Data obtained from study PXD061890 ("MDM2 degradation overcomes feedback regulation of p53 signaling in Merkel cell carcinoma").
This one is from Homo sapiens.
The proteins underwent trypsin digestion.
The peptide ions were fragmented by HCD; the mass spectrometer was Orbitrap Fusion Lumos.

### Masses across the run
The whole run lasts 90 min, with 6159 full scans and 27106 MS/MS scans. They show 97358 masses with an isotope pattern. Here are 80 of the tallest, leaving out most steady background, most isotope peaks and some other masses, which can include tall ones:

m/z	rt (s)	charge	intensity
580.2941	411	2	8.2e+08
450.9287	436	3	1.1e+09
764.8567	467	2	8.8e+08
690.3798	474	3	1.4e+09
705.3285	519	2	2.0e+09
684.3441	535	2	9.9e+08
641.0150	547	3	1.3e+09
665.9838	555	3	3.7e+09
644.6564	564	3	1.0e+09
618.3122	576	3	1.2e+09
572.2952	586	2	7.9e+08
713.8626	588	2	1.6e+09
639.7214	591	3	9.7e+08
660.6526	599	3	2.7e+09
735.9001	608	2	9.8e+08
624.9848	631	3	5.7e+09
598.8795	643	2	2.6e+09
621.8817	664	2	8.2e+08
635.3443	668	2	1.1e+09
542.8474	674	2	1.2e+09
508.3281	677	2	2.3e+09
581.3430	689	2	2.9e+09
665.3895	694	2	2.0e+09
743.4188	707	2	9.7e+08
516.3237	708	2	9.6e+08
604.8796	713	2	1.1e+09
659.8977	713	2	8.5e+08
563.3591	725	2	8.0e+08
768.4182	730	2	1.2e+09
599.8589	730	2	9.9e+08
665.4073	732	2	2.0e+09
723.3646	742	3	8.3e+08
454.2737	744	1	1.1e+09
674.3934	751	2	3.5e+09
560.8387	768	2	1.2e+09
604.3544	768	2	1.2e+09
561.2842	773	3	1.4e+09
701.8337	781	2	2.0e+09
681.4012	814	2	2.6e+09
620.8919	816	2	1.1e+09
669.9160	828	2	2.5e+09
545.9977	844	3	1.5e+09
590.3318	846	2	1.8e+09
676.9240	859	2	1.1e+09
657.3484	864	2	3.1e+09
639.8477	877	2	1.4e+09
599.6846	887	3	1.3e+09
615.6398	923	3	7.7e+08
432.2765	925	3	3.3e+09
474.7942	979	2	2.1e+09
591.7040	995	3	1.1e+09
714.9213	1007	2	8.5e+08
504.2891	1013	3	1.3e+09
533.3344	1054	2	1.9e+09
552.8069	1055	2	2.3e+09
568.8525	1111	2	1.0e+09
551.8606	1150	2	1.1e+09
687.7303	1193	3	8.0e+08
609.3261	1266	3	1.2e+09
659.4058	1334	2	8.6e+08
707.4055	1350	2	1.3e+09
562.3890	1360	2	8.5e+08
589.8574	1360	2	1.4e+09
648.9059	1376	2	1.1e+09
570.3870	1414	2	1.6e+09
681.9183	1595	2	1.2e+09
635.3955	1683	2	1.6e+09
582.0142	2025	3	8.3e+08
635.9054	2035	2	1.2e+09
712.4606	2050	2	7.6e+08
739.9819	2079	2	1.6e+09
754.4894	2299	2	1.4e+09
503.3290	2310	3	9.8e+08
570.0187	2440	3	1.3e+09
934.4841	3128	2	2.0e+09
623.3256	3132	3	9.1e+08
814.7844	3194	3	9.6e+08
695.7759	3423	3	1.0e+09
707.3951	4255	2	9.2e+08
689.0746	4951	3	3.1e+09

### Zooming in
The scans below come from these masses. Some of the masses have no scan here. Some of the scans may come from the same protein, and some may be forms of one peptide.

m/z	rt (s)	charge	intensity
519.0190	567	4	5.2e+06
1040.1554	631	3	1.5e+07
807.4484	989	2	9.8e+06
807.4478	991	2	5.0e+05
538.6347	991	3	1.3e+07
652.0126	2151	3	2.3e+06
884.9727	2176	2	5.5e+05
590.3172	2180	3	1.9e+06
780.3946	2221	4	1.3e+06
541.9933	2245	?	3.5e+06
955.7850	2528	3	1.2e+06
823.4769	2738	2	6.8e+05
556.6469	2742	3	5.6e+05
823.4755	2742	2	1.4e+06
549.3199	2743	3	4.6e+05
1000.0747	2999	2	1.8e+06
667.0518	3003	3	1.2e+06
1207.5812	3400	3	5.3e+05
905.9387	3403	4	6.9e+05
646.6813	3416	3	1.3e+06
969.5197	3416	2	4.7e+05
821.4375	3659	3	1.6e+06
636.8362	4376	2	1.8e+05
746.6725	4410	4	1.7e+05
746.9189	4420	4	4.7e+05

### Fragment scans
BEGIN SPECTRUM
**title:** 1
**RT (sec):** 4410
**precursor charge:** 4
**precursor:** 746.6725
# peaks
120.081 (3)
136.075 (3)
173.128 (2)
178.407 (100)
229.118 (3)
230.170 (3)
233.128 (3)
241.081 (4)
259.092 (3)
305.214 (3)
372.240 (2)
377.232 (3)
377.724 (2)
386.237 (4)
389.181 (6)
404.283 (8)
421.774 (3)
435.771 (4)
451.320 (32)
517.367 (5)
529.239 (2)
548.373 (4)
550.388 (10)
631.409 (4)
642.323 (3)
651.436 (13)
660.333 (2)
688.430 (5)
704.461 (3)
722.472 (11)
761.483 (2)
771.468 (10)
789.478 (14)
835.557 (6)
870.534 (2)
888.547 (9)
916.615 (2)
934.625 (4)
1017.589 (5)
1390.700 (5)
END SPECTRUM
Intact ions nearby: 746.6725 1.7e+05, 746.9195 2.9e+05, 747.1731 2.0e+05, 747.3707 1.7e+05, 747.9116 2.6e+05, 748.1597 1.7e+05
Peak labels: y1+ 451.320 | y2+ 550.388 | y3+ 651.436 | y4+ 722.472 | y5+ 835.557 | y6+ 934.625 | b1+ 404.283 | b2+ 517.367 | b3+ 631.409 | b4+ 688.430 | b5+ 789.478 | b6+ 888.547 | b7+ 1017.589 | b10+ 1390.700 | y4-H2O+ 704.461 | y6-H2O+ 916.615 | b5-H2O+ 771.468 | b6-H2O+ 870.534 | a5+ 761.483 | internal VE 229.118 | internal EE-H2O 241.081 | internal EE 259.092 | internal PYQ 389.181 | internal PYQGTI 660.333 | imm(Y) 136.075 | whole tag 305.214
Proposed peptide: [TMTpro]-VLNGTVEEEDPYQGTIVLATVK[TMTpro]
Probability: 90%
Other possibilities: none in contention
Source protein: Methionine synthase (MTR, Q99707)

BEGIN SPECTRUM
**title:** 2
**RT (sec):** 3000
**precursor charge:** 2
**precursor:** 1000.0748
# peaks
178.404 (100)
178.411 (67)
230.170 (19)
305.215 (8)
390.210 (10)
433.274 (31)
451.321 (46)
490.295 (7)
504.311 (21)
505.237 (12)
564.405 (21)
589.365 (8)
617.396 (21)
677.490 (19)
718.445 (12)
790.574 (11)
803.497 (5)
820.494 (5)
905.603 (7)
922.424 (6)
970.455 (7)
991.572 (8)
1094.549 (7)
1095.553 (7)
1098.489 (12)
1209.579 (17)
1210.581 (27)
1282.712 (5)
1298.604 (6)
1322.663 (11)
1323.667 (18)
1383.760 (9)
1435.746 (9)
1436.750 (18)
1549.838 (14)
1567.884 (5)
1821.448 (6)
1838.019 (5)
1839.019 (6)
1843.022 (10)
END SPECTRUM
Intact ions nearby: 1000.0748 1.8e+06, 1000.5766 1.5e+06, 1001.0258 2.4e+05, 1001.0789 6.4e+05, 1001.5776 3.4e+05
Peak labels: y1+ 451.321 | y2+ 564.405 | y3+ 677.490 | y4+ 790.574 | y5+ 905.603 | b1+ 433.274 | b2+ 504.311 | b3+ 617.396 | b4+ 718.445 | b7+ 1094.549 | b8+ 1209.579 | b9+ 1322.663 | b10+ 1435.746 | y11-NH3+ 1549.838 | whole tag 305.215 | b7+ isotope 1095.553
Proposed peptide: [TMTpro]-QALTTC[Carbamidomethyl]DDILIK[TMTpro]
Probability: 99%
Other possibilities: none in contention
Source protein: Kinesin-like protein KIF20A (KIF20A, O95235)

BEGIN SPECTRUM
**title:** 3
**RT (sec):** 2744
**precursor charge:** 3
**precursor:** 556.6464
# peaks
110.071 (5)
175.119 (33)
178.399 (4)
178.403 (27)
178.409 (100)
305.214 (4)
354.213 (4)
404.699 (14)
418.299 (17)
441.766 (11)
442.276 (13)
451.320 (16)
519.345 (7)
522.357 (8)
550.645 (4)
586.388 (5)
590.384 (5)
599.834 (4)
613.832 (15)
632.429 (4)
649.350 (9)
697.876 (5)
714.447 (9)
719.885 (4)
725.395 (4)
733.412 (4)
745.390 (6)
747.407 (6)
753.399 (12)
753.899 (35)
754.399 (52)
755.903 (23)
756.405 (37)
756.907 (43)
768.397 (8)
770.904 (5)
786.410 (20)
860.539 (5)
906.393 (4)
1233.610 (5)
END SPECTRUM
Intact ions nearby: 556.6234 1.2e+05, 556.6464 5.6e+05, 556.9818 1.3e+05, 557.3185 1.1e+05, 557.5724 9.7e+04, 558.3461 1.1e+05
Peak labels: y1+ 175.119 | y4+ 442.276 | y7+ 786.410 | b1+ 418.299 | b2+ 519.345 | b3+ 632.429 | y3-NH3+ 354.213 | y7-H2O+ 768.397 | y8-NH3+ 906.393 | y11-NH3+ 1233.610 | prec-H2O+++ 550.645 | whole tag 305.214
Proposed peptide: [TMTpro]-LTILDQSEAPVR with a sodium ion in place of a proton (+21.982 Da); the site is not settled
Probability: 90%
Other possibilities: none in contention
Source protein: TNF receptor-associated factor 6 (TRAF6, Q9Y4K3)

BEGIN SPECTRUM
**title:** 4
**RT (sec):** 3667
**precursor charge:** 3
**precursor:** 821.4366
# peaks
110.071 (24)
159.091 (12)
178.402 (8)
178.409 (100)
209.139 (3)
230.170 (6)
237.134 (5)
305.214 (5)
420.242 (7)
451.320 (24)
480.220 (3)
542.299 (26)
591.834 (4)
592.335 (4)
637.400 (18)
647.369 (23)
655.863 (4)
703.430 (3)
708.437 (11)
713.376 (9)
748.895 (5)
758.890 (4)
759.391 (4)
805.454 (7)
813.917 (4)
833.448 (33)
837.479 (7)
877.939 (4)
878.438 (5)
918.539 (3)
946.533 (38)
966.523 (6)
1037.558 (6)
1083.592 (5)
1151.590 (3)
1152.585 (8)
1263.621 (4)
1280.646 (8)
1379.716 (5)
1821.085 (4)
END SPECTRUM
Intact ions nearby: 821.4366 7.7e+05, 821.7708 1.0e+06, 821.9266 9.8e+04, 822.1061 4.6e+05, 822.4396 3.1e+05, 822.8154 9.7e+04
Peak labels: y1+ 451.320 | y2+ 637.400 | y3+ 708.437 | y4+ 837.479 | y5+ 966.523 | y6+ 1037.558 | y7+ 1152.585 | y8+ 1280.646 | y9+ 1379.716 | y10++ 758.890 | b1+ 420.242 | b3+ 647.369 | b4+ 833.448 | b5+ 946.533 | b6+ 1083.592 | b6++ 542.299 | b7++ 591.834 | b8++ 655.863 | b9++ 713.376 | b10++ 748.895 | b12++ 877.939 | y8-NH3+ 1263.621 | a4+ 805.454 | a5+ 918.539 | internal HV-CO 209.139 | internal HV 237.134 | internal HVQD 480.220 | imm(H) 110.071 | imm(W) 159.091 | whole tag 305.214 | b7++ isotope 592.335 | y10++ isotope 759.391 | b12++ isotope 878.438
Proposed peptide: [TMTpro]-DLNWIHVQDAEEAWK[TMTpro]
Probability: 99%
Other possibilities: none in contention
Source protein: Kinesin-like protein KIF20A (KIF20A, O95235)

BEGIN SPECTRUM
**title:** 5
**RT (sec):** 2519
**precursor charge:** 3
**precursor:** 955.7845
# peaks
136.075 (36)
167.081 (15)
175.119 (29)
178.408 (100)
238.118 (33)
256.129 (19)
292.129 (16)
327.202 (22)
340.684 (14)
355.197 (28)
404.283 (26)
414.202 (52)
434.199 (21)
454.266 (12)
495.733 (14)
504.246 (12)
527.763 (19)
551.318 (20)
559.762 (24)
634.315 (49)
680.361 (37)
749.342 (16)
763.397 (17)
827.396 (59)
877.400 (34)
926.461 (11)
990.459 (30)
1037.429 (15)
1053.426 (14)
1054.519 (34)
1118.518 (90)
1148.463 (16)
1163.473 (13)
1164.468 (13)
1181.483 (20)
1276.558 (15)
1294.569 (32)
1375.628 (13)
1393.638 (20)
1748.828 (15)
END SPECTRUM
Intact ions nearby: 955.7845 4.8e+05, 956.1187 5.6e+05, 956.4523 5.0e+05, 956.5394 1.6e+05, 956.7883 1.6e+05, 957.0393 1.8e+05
Peak labels: y1+ 175.119 | y4+ 434.199 | y6+ 634.315 | y7+ 749.342 | y10+ 1053.426 | y11+ 1181.483 | y12+ 1294.569 | y13+ 1393.638 | b1+ 404.283 | b2+ 551.318 | b3+ 680.361 | b5+ 990.459 | b6+ 1118.518 | y11-H2O+ 1163.473 | y11-NH3+ 1164.468 | y12-H2O+ 1276.558 | y13-H2O+ 1375.628 | b5-CH4SO+ 926.461 | b6-CH4SO+ 1054.519 | internal PSA-H2O 238.118 | internal PSA 256.129 | internal PSAV 355.197 | internal PSAVV 454.266
Proposed peptide: [TMTpro]-VM[Oxidation]EM[Dioxidation]FQPSAVVLQC[Carbamidomethyl]GSDSLSGDR
Probability: 85%
Other possibilities: none in contention
Source protein: Histone deacetylase 1 (HDAC1, Q13547)

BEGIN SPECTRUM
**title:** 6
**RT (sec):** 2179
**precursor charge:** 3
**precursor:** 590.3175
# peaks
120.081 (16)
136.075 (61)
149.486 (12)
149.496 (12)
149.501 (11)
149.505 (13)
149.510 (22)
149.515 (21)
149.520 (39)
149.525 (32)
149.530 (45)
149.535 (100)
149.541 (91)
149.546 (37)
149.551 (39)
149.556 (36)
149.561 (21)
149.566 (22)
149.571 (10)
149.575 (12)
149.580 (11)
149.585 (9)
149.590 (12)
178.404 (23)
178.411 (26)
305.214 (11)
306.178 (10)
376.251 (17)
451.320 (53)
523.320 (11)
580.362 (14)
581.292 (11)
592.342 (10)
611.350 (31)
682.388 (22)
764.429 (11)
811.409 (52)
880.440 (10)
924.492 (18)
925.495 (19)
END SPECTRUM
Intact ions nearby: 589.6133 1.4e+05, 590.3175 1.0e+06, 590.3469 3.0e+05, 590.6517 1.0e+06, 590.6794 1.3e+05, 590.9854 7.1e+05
Peak labels: y1+ 451.320 | y2+ 611.350 | y2++ 306.178 | y3+ 682.388 | b1+ 376.251 | b2+ 523.320 | b5+ 811.409 | b6+ 924.492 | imm(F) 120.081 | imm(Y) 136.075 | whole tag 305.214 | b6+ isotope 925.495
Proposed peptide: [TMTpro]-AFC[Carbamidomethyl]AGLYAC[Carbamidomethyl]K[TMTpro]
Probability: 99%
Other possibilities: none in contention
Source protein: KICSTOR complex protein ITFG2 (ITFG2, Q969R8)

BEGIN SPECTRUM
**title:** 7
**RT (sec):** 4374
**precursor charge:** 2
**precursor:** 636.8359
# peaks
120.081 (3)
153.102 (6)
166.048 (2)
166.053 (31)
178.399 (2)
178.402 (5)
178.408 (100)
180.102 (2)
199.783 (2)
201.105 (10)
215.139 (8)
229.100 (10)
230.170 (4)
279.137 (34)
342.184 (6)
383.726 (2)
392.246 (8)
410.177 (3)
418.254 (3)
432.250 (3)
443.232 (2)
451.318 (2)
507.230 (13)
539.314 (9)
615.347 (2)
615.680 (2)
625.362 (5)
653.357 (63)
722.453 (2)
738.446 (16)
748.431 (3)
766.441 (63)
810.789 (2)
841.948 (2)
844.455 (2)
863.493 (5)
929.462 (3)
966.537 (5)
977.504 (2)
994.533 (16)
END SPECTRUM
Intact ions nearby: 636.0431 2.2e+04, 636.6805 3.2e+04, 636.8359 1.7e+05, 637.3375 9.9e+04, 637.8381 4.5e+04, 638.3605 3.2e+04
Peak labels: y1+ 166.053 | y2+ 279.137 | y3+ 410.177 | y4+ 507.230 | b1+ 392.246 | b2+ 539.314 | b3+ 653.357 | b4+ 766.441 | b5+ 863.493 | b6+ 994.533 | y2-CH4SO+ 215.139 | y4-CH4SO+ 443.232 | b4-H2O+ 748.431 | b6-NH3+ 977.504 | a3+ 625.362 | a4+ 738.446 | a6+ 966.537 | internal PM-CO 201.105 | internal PM 229.100 | internal LPM 342.184 | imm(F) 120.081
Proposed peptide: [TMTpro]-SFNLPMLM[Oxidation]
Probability: 99%
Other possibilities: none in contention
Source protein: Histone deacetylase 1 (HDAC1, Q13547)

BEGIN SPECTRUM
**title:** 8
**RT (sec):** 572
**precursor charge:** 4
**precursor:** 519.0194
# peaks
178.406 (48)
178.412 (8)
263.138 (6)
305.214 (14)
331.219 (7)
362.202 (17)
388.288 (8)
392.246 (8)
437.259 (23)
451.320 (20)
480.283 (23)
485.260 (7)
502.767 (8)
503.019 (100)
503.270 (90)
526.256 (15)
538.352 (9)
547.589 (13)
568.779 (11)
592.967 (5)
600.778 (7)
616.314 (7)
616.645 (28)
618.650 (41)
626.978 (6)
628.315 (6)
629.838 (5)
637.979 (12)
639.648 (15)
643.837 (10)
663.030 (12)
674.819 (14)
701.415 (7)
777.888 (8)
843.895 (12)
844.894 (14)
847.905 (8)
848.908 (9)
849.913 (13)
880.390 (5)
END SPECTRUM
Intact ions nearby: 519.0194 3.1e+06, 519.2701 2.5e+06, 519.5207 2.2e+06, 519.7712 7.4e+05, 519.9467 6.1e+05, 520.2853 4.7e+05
Peak labels: y1+ 451.320 | y2+ 538.352 | y3+ 701.415 | y7++ 600.778 | b1+ 392.246 | b3++ 331.219 | b5++ 437.259 | y7-CH4SO++ 568.779 | prec-CH4SO++++ 503.019 | whole tag 305.214 | prec-CH4SO++++ isotope 503.270
Proposed peptide: [TMTpro]-SIRPDNM[Oxidation]SEYSK[TMTpro] and a sodium ion in place of a proton (+21.982 Da), position not fixed by the fragments
Probability: 40%
Other possibilities: none in contention
Source protein: Histone deacetylase 1 (HDAC1, Q13547) (or a close relative), if the peptide is right

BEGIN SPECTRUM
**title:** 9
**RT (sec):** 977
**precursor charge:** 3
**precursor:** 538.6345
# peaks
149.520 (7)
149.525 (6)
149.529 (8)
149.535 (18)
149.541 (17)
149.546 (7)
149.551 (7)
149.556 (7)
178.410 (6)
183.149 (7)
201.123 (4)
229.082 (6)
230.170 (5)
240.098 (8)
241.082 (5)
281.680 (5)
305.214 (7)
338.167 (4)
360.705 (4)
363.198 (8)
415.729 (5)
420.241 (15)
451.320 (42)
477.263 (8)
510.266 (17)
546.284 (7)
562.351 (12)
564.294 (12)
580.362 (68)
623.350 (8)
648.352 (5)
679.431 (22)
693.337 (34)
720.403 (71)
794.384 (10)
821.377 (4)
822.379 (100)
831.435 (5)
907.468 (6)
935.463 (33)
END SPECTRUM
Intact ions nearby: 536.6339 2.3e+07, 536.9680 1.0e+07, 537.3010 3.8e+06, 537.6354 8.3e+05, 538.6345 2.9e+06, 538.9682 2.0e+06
Peak labels: y1+ 451.320 | y2+ 580.362 | y3+ 679.431 | b1+ 420.241 | b2+ 477.263 | b3+ 564.294 | b4+ 693.337 | b5+ 822.379 | b6+ 935.463 | y2-H2O+ 562.351 | y2-H2O++ 281.680 | b3-H2O+ 546.284 | a5+ 794.384 | a6+ 907.468 | whole tag 305.214
Proposed peptide: [TMTpro]-N[Deamidated]GSEELVEK[TMTpro]
Probability: 99%
Other possibilities: none in contention
Source protein: Integrin-linked kinase-associated serine/threonine phosphatase 2C (ILKAP, Q9H0C8)

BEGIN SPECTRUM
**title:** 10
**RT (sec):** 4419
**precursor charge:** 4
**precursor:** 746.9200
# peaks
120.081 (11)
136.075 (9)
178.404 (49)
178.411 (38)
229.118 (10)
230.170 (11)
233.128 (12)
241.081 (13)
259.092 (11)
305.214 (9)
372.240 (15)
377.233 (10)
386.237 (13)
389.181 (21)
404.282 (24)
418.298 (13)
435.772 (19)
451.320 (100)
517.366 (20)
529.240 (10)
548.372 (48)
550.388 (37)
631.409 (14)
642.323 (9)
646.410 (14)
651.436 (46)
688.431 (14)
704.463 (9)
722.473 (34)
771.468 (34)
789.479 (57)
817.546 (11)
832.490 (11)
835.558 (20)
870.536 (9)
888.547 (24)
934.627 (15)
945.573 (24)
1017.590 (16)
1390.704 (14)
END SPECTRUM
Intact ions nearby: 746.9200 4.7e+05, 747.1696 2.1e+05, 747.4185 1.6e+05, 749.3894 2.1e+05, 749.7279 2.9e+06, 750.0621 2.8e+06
Peak labels: y1+ 451.320 | y2+ 550.388 | y3+ 651.436 | y4+ 722.473 | y5+ 835.558 | y6+ 934.627 | b1+ 404.282 | b2+ 517.366 | b3+ 631.409 | b4+ 688.431 | b5+ 789.479 | b6+ 888.547 | b7+ 1017.590 | b10+ 1390.704 | y4-H2O+ 704.463 | y5-H2O+ 817.546 | b5-H2O+ 771.468 | b6-H2O+ 870.536 | internal VE 229.118 | internal EE-H2O 241.081 | internal EE 259.092 | internal PYQ 389.181 | imm(Y) 136.075 | whole tag 305.214
Proposed peptide: [TMTpro]-VLNGTVEEEDPYQGTIVLATVK[TMTpro] at M+1
Probability: 99%
Other possibilities: none in contention
Source protein: Methionine synthase (MTR, Q99707)

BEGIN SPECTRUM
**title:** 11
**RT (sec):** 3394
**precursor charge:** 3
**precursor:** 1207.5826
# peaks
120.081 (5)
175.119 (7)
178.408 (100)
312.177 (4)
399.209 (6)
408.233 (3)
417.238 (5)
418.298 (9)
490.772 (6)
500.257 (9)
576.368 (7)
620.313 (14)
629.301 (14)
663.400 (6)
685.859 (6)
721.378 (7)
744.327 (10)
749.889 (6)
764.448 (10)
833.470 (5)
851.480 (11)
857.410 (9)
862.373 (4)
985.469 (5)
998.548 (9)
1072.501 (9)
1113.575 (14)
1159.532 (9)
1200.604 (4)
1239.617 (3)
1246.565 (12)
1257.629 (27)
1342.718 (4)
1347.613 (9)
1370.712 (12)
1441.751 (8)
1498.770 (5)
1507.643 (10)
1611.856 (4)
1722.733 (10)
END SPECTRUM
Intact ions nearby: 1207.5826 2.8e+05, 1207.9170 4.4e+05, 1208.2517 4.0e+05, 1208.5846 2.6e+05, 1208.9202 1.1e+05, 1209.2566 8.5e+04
Peak labels: y1+ 175.119 | y2+ 312.177 | y3+ 399.209 | y4+ 500.257 | y5+ 629.301 | y6+ 744.327 | y7+ 857.410 | y8+ 985.469 | y9+ 1072.501 | y10+ 1159.532 | y11+ 1246.565 | y12+ 1347.613 | y13+ 1507.643 | y15+ 1722.733 | b1+ 418.298 | b3+ 576.368 | b4+ 663.400 | b5+ 764.448 | b6+ 851.480 | b7+ 998.548 | b8+ 1113.575 | b9+ 1200.604 | b10+ 1257.629 | b11+ 1370.712 | b12+ 1441.751 | b13+ 1498.770 | b14+ 1611.856 | b6-H2O+ 833.470 | b10-H2O+ 1239.617 | a11+ 1342.718 | imm(F) 120.081
Proposed peptide: [TMTpro]-IGTSTSFDSGIAGLSSISQC[Carbamidomethyl]TSSSQLDETSHR
Probability: 99%
Other possibilities: none in contention
Source protein: Kinesin-like protein KIF20A (KIF20A, O95235)

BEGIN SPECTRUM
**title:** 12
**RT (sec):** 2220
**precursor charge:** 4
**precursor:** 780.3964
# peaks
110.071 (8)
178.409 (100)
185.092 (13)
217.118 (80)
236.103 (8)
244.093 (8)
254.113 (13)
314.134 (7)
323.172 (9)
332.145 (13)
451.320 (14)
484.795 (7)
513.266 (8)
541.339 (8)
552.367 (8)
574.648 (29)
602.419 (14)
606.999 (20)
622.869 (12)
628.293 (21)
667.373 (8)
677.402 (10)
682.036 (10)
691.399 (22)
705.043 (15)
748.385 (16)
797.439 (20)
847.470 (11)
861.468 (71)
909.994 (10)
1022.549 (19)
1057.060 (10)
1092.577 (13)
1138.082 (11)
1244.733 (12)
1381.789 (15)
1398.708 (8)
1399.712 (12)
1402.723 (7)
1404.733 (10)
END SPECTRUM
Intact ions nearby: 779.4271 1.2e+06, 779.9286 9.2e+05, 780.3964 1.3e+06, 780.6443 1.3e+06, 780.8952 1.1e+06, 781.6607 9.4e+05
Peak labels: y2+ 217.118 | y3+ 332.145 | b3+ 602.419 | b6++ 484.795 | b7++ 541.339 | b8+ 1244.733 | b8++ 622.869 | b9+ 1381.789 | b9++ 691.399 | b11++ 797.439 | b12++ 861.468 | b12+++ 574.648 | b13++ 909.994 | b13+++ 606.999 | b15++ 1022.549 | b15+++ 682.036 | b17++ 1138.082 | y3-H2O+ 314.134 | internal PS 185.092 | internal DQ 244.093 | internal QPP 323.172 | internal PSSLQ 513.266 | internal PSSLQD 628.293 | imm(H) 110.071
Proposed peptide: [TMTpro]-ALLHQTLYHPDQPPQC[Carbamidomethyl]APSSLQDPT
Probability: 99%
Other possibilities: none in contention
Source protein: KICSTOR complex protein ITFG2 (ITFG2, Q969R8)

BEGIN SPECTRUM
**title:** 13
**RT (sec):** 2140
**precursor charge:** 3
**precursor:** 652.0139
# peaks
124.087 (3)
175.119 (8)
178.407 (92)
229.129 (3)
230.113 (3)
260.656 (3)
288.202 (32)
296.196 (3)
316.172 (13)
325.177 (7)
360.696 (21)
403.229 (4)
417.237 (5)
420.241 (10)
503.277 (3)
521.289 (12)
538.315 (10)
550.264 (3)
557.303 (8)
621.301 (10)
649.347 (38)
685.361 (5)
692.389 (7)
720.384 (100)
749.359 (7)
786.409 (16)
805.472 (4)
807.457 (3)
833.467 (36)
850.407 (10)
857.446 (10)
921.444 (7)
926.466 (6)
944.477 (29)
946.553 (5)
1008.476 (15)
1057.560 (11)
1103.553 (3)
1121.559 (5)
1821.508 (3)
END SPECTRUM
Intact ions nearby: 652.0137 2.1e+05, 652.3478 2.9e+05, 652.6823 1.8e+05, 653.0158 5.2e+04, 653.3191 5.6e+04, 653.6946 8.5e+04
Peak labels: y1+ 175.119 | y2+ 288.202 | y3+ 403.229 | y4+ 550.264 | y5+ 621.301 | y6+ 749.359 | y7+ 850.407 | y8+ 921.444 | y9+ 1008.476 | y10+ 1121.559 | b1+ 420.241 | b2+ 521.289 | b3+ 649.347 | b4+ 720.384 | b5+ 833.467 | b6+ 946.553 | y5-CH4SO+ 557.303 | y6-CH4SO+ 685.361 | y7-CH4SO+ 786.409 | y8-CH4SO+ 857.446 | y9-CH4SO+ 944.477 | y10-CH4SO+ 1057.560 | y10-H2O+ 1103.553 | b2-H2O+ 503.277 | a4+ 692.389 | a5+ 805.472 | internal TQ 230.113
Proposed peptide: [TMTpro]-DTQALLSATQAM[Oxidation]DLR
Probability: 99%
Other possibilities: none in contention
Source protein: Solute carrier family 26 member 6 (SLC26A6, Q9BXS9)

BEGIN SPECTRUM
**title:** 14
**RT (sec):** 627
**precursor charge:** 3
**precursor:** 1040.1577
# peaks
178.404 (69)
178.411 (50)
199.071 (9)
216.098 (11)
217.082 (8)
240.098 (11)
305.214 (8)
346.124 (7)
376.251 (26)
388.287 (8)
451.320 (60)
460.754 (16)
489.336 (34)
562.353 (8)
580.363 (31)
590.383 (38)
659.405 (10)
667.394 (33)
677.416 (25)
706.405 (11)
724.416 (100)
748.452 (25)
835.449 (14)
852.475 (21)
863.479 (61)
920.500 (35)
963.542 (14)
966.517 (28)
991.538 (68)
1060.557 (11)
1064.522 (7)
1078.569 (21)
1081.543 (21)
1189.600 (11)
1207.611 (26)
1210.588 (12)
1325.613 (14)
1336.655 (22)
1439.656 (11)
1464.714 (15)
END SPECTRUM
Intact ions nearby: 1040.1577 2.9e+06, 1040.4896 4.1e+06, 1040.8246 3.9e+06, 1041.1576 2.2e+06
Peak labels: y1+ 451.320 | y2+ 580.363 | y3+ 667.394 | y4+ 724.416 | y5+ 852.475 | y6+ 966.517 | y7+ 1081.543 | y8+ 1210.588 | y9+ 1325.613 | y10+ 1439.656 | b1+ 376.251 | b2+ 489.336 | b3+ 590.383 | b4+ 677.416 | b5+ 748.452 | b6+ 863.479 | b7+ 920.500 | b8+ 991.538 | b9+ 1078.569 | b10+ 1207.611 | b11+ 1336.655 | b12+ 1464.714 | y2-H2O+ 562.353 | y4-H2O+ 706.405 | y5-NH3+ 835.449 | y7-NH3+ 1064.522 | b4-H2O+ 659.405 | b9-H2O+ 1060.557 | b10-H2O+ 1189.600 | a8+ 963.542 | internal SE-H2O 199.071 | internal QS 216.098 | internal SE 217.082 | internal SEE 346.124 | whole tag 305.214
Proposed peptide: [TMTpro]-ALTSADGASEEQSQNDEDNQGSEK[TMTpro]
Probability: 99%
Other possibilities: none in contention
Source protein: Small ribosomal subunit protein mS27 (MRPS27, Q92552)

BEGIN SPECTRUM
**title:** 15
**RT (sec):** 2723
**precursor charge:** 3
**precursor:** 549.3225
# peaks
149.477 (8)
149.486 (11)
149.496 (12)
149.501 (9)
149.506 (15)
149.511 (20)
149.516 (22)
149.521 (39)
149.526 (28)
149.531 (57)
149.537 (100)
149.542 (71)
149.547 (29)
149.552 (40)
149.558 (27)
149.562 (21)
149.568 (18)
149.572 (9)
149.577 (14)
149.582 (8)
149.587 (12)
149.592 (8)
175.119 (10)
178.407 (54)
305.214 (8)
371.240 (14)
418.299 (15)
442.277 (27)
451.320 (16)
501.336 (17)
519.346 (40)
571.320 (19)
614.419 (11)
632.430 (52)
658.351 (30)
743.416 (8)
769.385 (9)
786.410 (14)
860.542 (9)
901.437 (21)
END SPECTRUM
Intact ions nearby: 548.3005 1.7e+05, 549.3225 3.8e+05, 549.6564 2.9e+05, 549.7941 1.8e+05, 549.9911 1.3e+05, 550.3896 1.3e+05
Relative to scan 3, the neutral mass is about 21.97 Da lighter. Shared peaks include that scan's b1+, b2+, b3+, y1+, y4+ and y7+.
Peak labels: y1+ 175.119 | y3+ 371.240 | y4+ 442.277 | y5+ 571.320 | y6+ 658.351 | y7+ 786.410 | y8+ 901.437 | b1+ 418.299 | b2+ 519.346 | b3+ 632.430 | b5+ 860.542 | y7-NH3+ 769.385 | b2-H2O+ 501.336 | b3-H2O+ 614.419 | whole tag 305.214
Proposed peptide: [TMTpro]-LTILDQSEAPVR
Probability: 99%
Other possibilities: none in contention
Source protein: TNF receptor-associated factor 6 (TRAF6, Q9Y4K3)

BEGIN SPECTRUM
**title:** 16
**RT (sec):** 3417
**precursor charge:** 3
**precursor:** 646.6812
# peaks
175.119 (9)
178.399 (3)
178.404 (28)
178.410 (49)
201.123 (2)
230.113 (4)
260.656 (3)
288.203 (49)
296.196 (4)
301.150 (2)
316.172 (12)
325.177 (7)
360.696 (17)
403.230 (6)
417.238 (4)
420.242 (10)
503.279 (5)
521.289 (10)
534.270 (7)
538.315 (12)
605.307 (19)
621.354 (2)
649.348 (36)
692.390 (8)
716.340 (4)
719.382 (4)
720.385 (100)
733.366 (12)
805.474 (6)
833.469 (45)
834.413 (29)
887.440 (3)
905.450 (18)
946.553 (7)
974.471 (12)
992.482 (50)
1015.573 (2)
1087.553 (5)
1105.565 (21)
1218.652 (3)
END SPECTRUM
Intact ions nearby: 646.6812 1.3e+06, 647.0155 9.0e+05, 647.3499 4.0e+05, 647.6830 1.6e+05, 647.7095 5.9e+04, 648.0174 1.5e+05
Against scan 13, the neutral mass is about 16.00 Da lighter. The peaks in common include that scan's b2+, b3+, b4+, b5+, b6+, y1+, y2+ and y3+. Shifted by that mass: scan 13's y4+ to 534.270, y5+ to 605.307, y6+ to 733.366, y7+ to 834.413, y8+ to 905.450.
Peak labels: y1+ 175.119 | y2+ 288.203 | y3+ 403.230 | y4+ 534.270 | y5+ 605.307 | y6+ 733.366 | y7+ 834.413 | y8+ 905.450 | y9+ 992.482 | y10+ 1105.565 | y11+ 1218.652 | b1+ 420.242 | b2+ 521.289 | b3+ 649.348 | b4+ 720.385 | b5+ 833.469 | b6+ 946.553 | y6-NH3+ 716.340 | y8-H2O+ 887.440 | y9-H2O+ 974.471 | y10-H2O+ 1087.553 | b2-H2O+ 503.279 | b7-H2O+ 1015.573 | a3+ 621.354 | a4+ 692.390 | a5+ 805.474 | internal LS 201.123 | internal TQ 230.113 | internal TQA 301.150
Proposed peptide: [TMTpro]-DTQALLSATQAMDLR
Probability: 99%
Other possibilities: none in contention
Source protein: Solute carrier family 26 member 6 (SLC26A6, Q9BXS9)

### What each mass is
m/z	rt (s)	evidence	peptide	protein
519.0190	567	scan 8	[TMTpro]-SIRPDNM[Oxidation]SEYSK[TMTpro] with a sodium ion in place of a proton (+21.982 Da) (unlocalised) (only a guess)	HDAC1 (or a close relative), if the peptide is right
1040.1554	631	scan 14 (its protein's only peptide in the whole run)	[TMTpro]-ALTSADGASEEQSQNDEDNQGSEK[TMTpro]	MRPS27 (rests on one peptide)
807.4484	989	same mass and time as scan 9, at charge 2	[TMTpro]-N[Deamidated]GSEELVEK[TMTpro]	ILKAP
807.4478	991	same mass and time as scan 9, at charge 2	[TMTpro]-N[Deamidated]GSEELVEK[TMTpro]	ILKAP
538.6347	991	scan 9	[TMTpro]-N[Deamidated]GSEELVEK[TMTpro]	ILKAP
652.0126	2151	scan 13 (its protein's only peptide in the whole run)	[TMTpro]-DTQALLSATQAM[Oxidation]DLR	SLC26A6 (rests on one peptide)
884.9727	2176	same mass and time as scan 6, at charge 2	[TMTpro]-AFC[Carbamidomethyl]AGLYAC[Carbamidomethyl]K[TMTpro]	ITFG2
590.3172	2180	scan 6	[TMTpro]-AFC[Carbamidomethyl]AGLYAC[Carbamidomethyl]K[TMTpro]	ITFG2
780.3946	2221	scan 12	[TMTpro]-ALLHQTLYHPDQPPQC[Carbamidomethyl]APSSLQDPT	ITFG2
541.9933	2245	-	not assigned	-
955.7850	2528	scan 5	[TMTpro]-VM[Oxidation]EM[Dioxidation]FQPSAVVLQC[Carbamidomethyl]GSDSLSGDR	HDAC1
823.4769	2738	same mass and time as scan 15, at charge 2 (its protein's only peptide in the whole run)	[TMTpro]-LTILDQSEAPVR	TRAF6 (rests on one peptide)
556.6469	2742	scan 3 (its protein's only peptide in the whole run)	[TMTpro]-LTILDQSEAPVR and a sodium ion in place of a proton (+21.982 Da), position not fixed by the fragments	TRAF6 (rests on one peptide)
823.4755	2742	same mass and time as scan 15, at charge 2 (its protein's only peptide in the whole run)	[TMTpro]-LTILDQSEAPVR	TRAF6 (rests on one peptide)
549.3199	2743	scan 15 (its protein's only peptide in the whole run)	[TMTpro]-LTILDQSEAPVR	TRAF6 (rests on one peptide)
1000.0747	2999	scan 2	[TMTpro]-QALTTC[Carbamidomethyl]DDILIK[TMTpro]	KIF20A
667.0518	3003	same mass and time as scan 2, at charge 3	[TMTpro]-QALTTC[Carbamidomethyl]DDILIK[TMTpro]	KIF20A
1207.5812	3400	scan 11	[TMTpro]-IGTSTSFDSGIAGLSSISQC[Carbamidomethyl]TSSSQLDETSHR	KIF20A
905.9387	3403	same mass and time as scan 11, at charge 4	[TMTpro]-IGTSTSFDSGIAGLSSISQC[Carbamidomethyl]TSSSQLDETSHR	KIF20A
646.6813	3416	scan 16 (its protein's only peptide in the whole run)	[TMTpro]-DTQALLSATQAMDLR	SLC26A6 (rests on one peptide)
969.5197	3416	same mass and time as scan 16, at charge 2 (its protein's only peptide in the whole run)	[TMTpro]-DTQALLSATQAMDLR	SLC26A6 (rests on one peptide)
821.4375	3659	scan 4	[TMTpro]-DLNWIHVQDAEEAWK[TMTpro]	KIF20A
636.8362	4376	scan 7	[TMTpro]-SFNLPMLM[Oxidation]	HDAC1
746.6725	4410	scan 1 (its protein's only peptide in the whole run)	[TMTpro]-VLNGTVEEEDPYQGTIVLATVK[TMTpro]	MTR (rests on one peptide)
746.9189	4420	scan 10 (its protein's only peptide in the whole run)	[TMTpro]-VLNGTVEEEDPYQGTIVLATVK[TMTpro] at M+1	MTR (rests on one peptide)

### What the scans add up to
- Scans 2, 4 and 11: 3 peptides of Kinesin-like protein KIF20A (KIF20A, O95235). These scans cover residues 251-282, 343-357 and 773-784 of its 890 residues.
- Scans 5 and 7: 2 peptides of Histone deacetylase 1 (HDAC1, Q13547). These scans cover residues 248-270 and 290-297 of its 482 residues. Scan 8 may belong here too.
- Scans 6 and 12: 2 peptides of KICSTOR complex protein ITFG2 (ITFG2, Q969R8). These scans cover residues 352-361 and 423-447 of its 447 residues.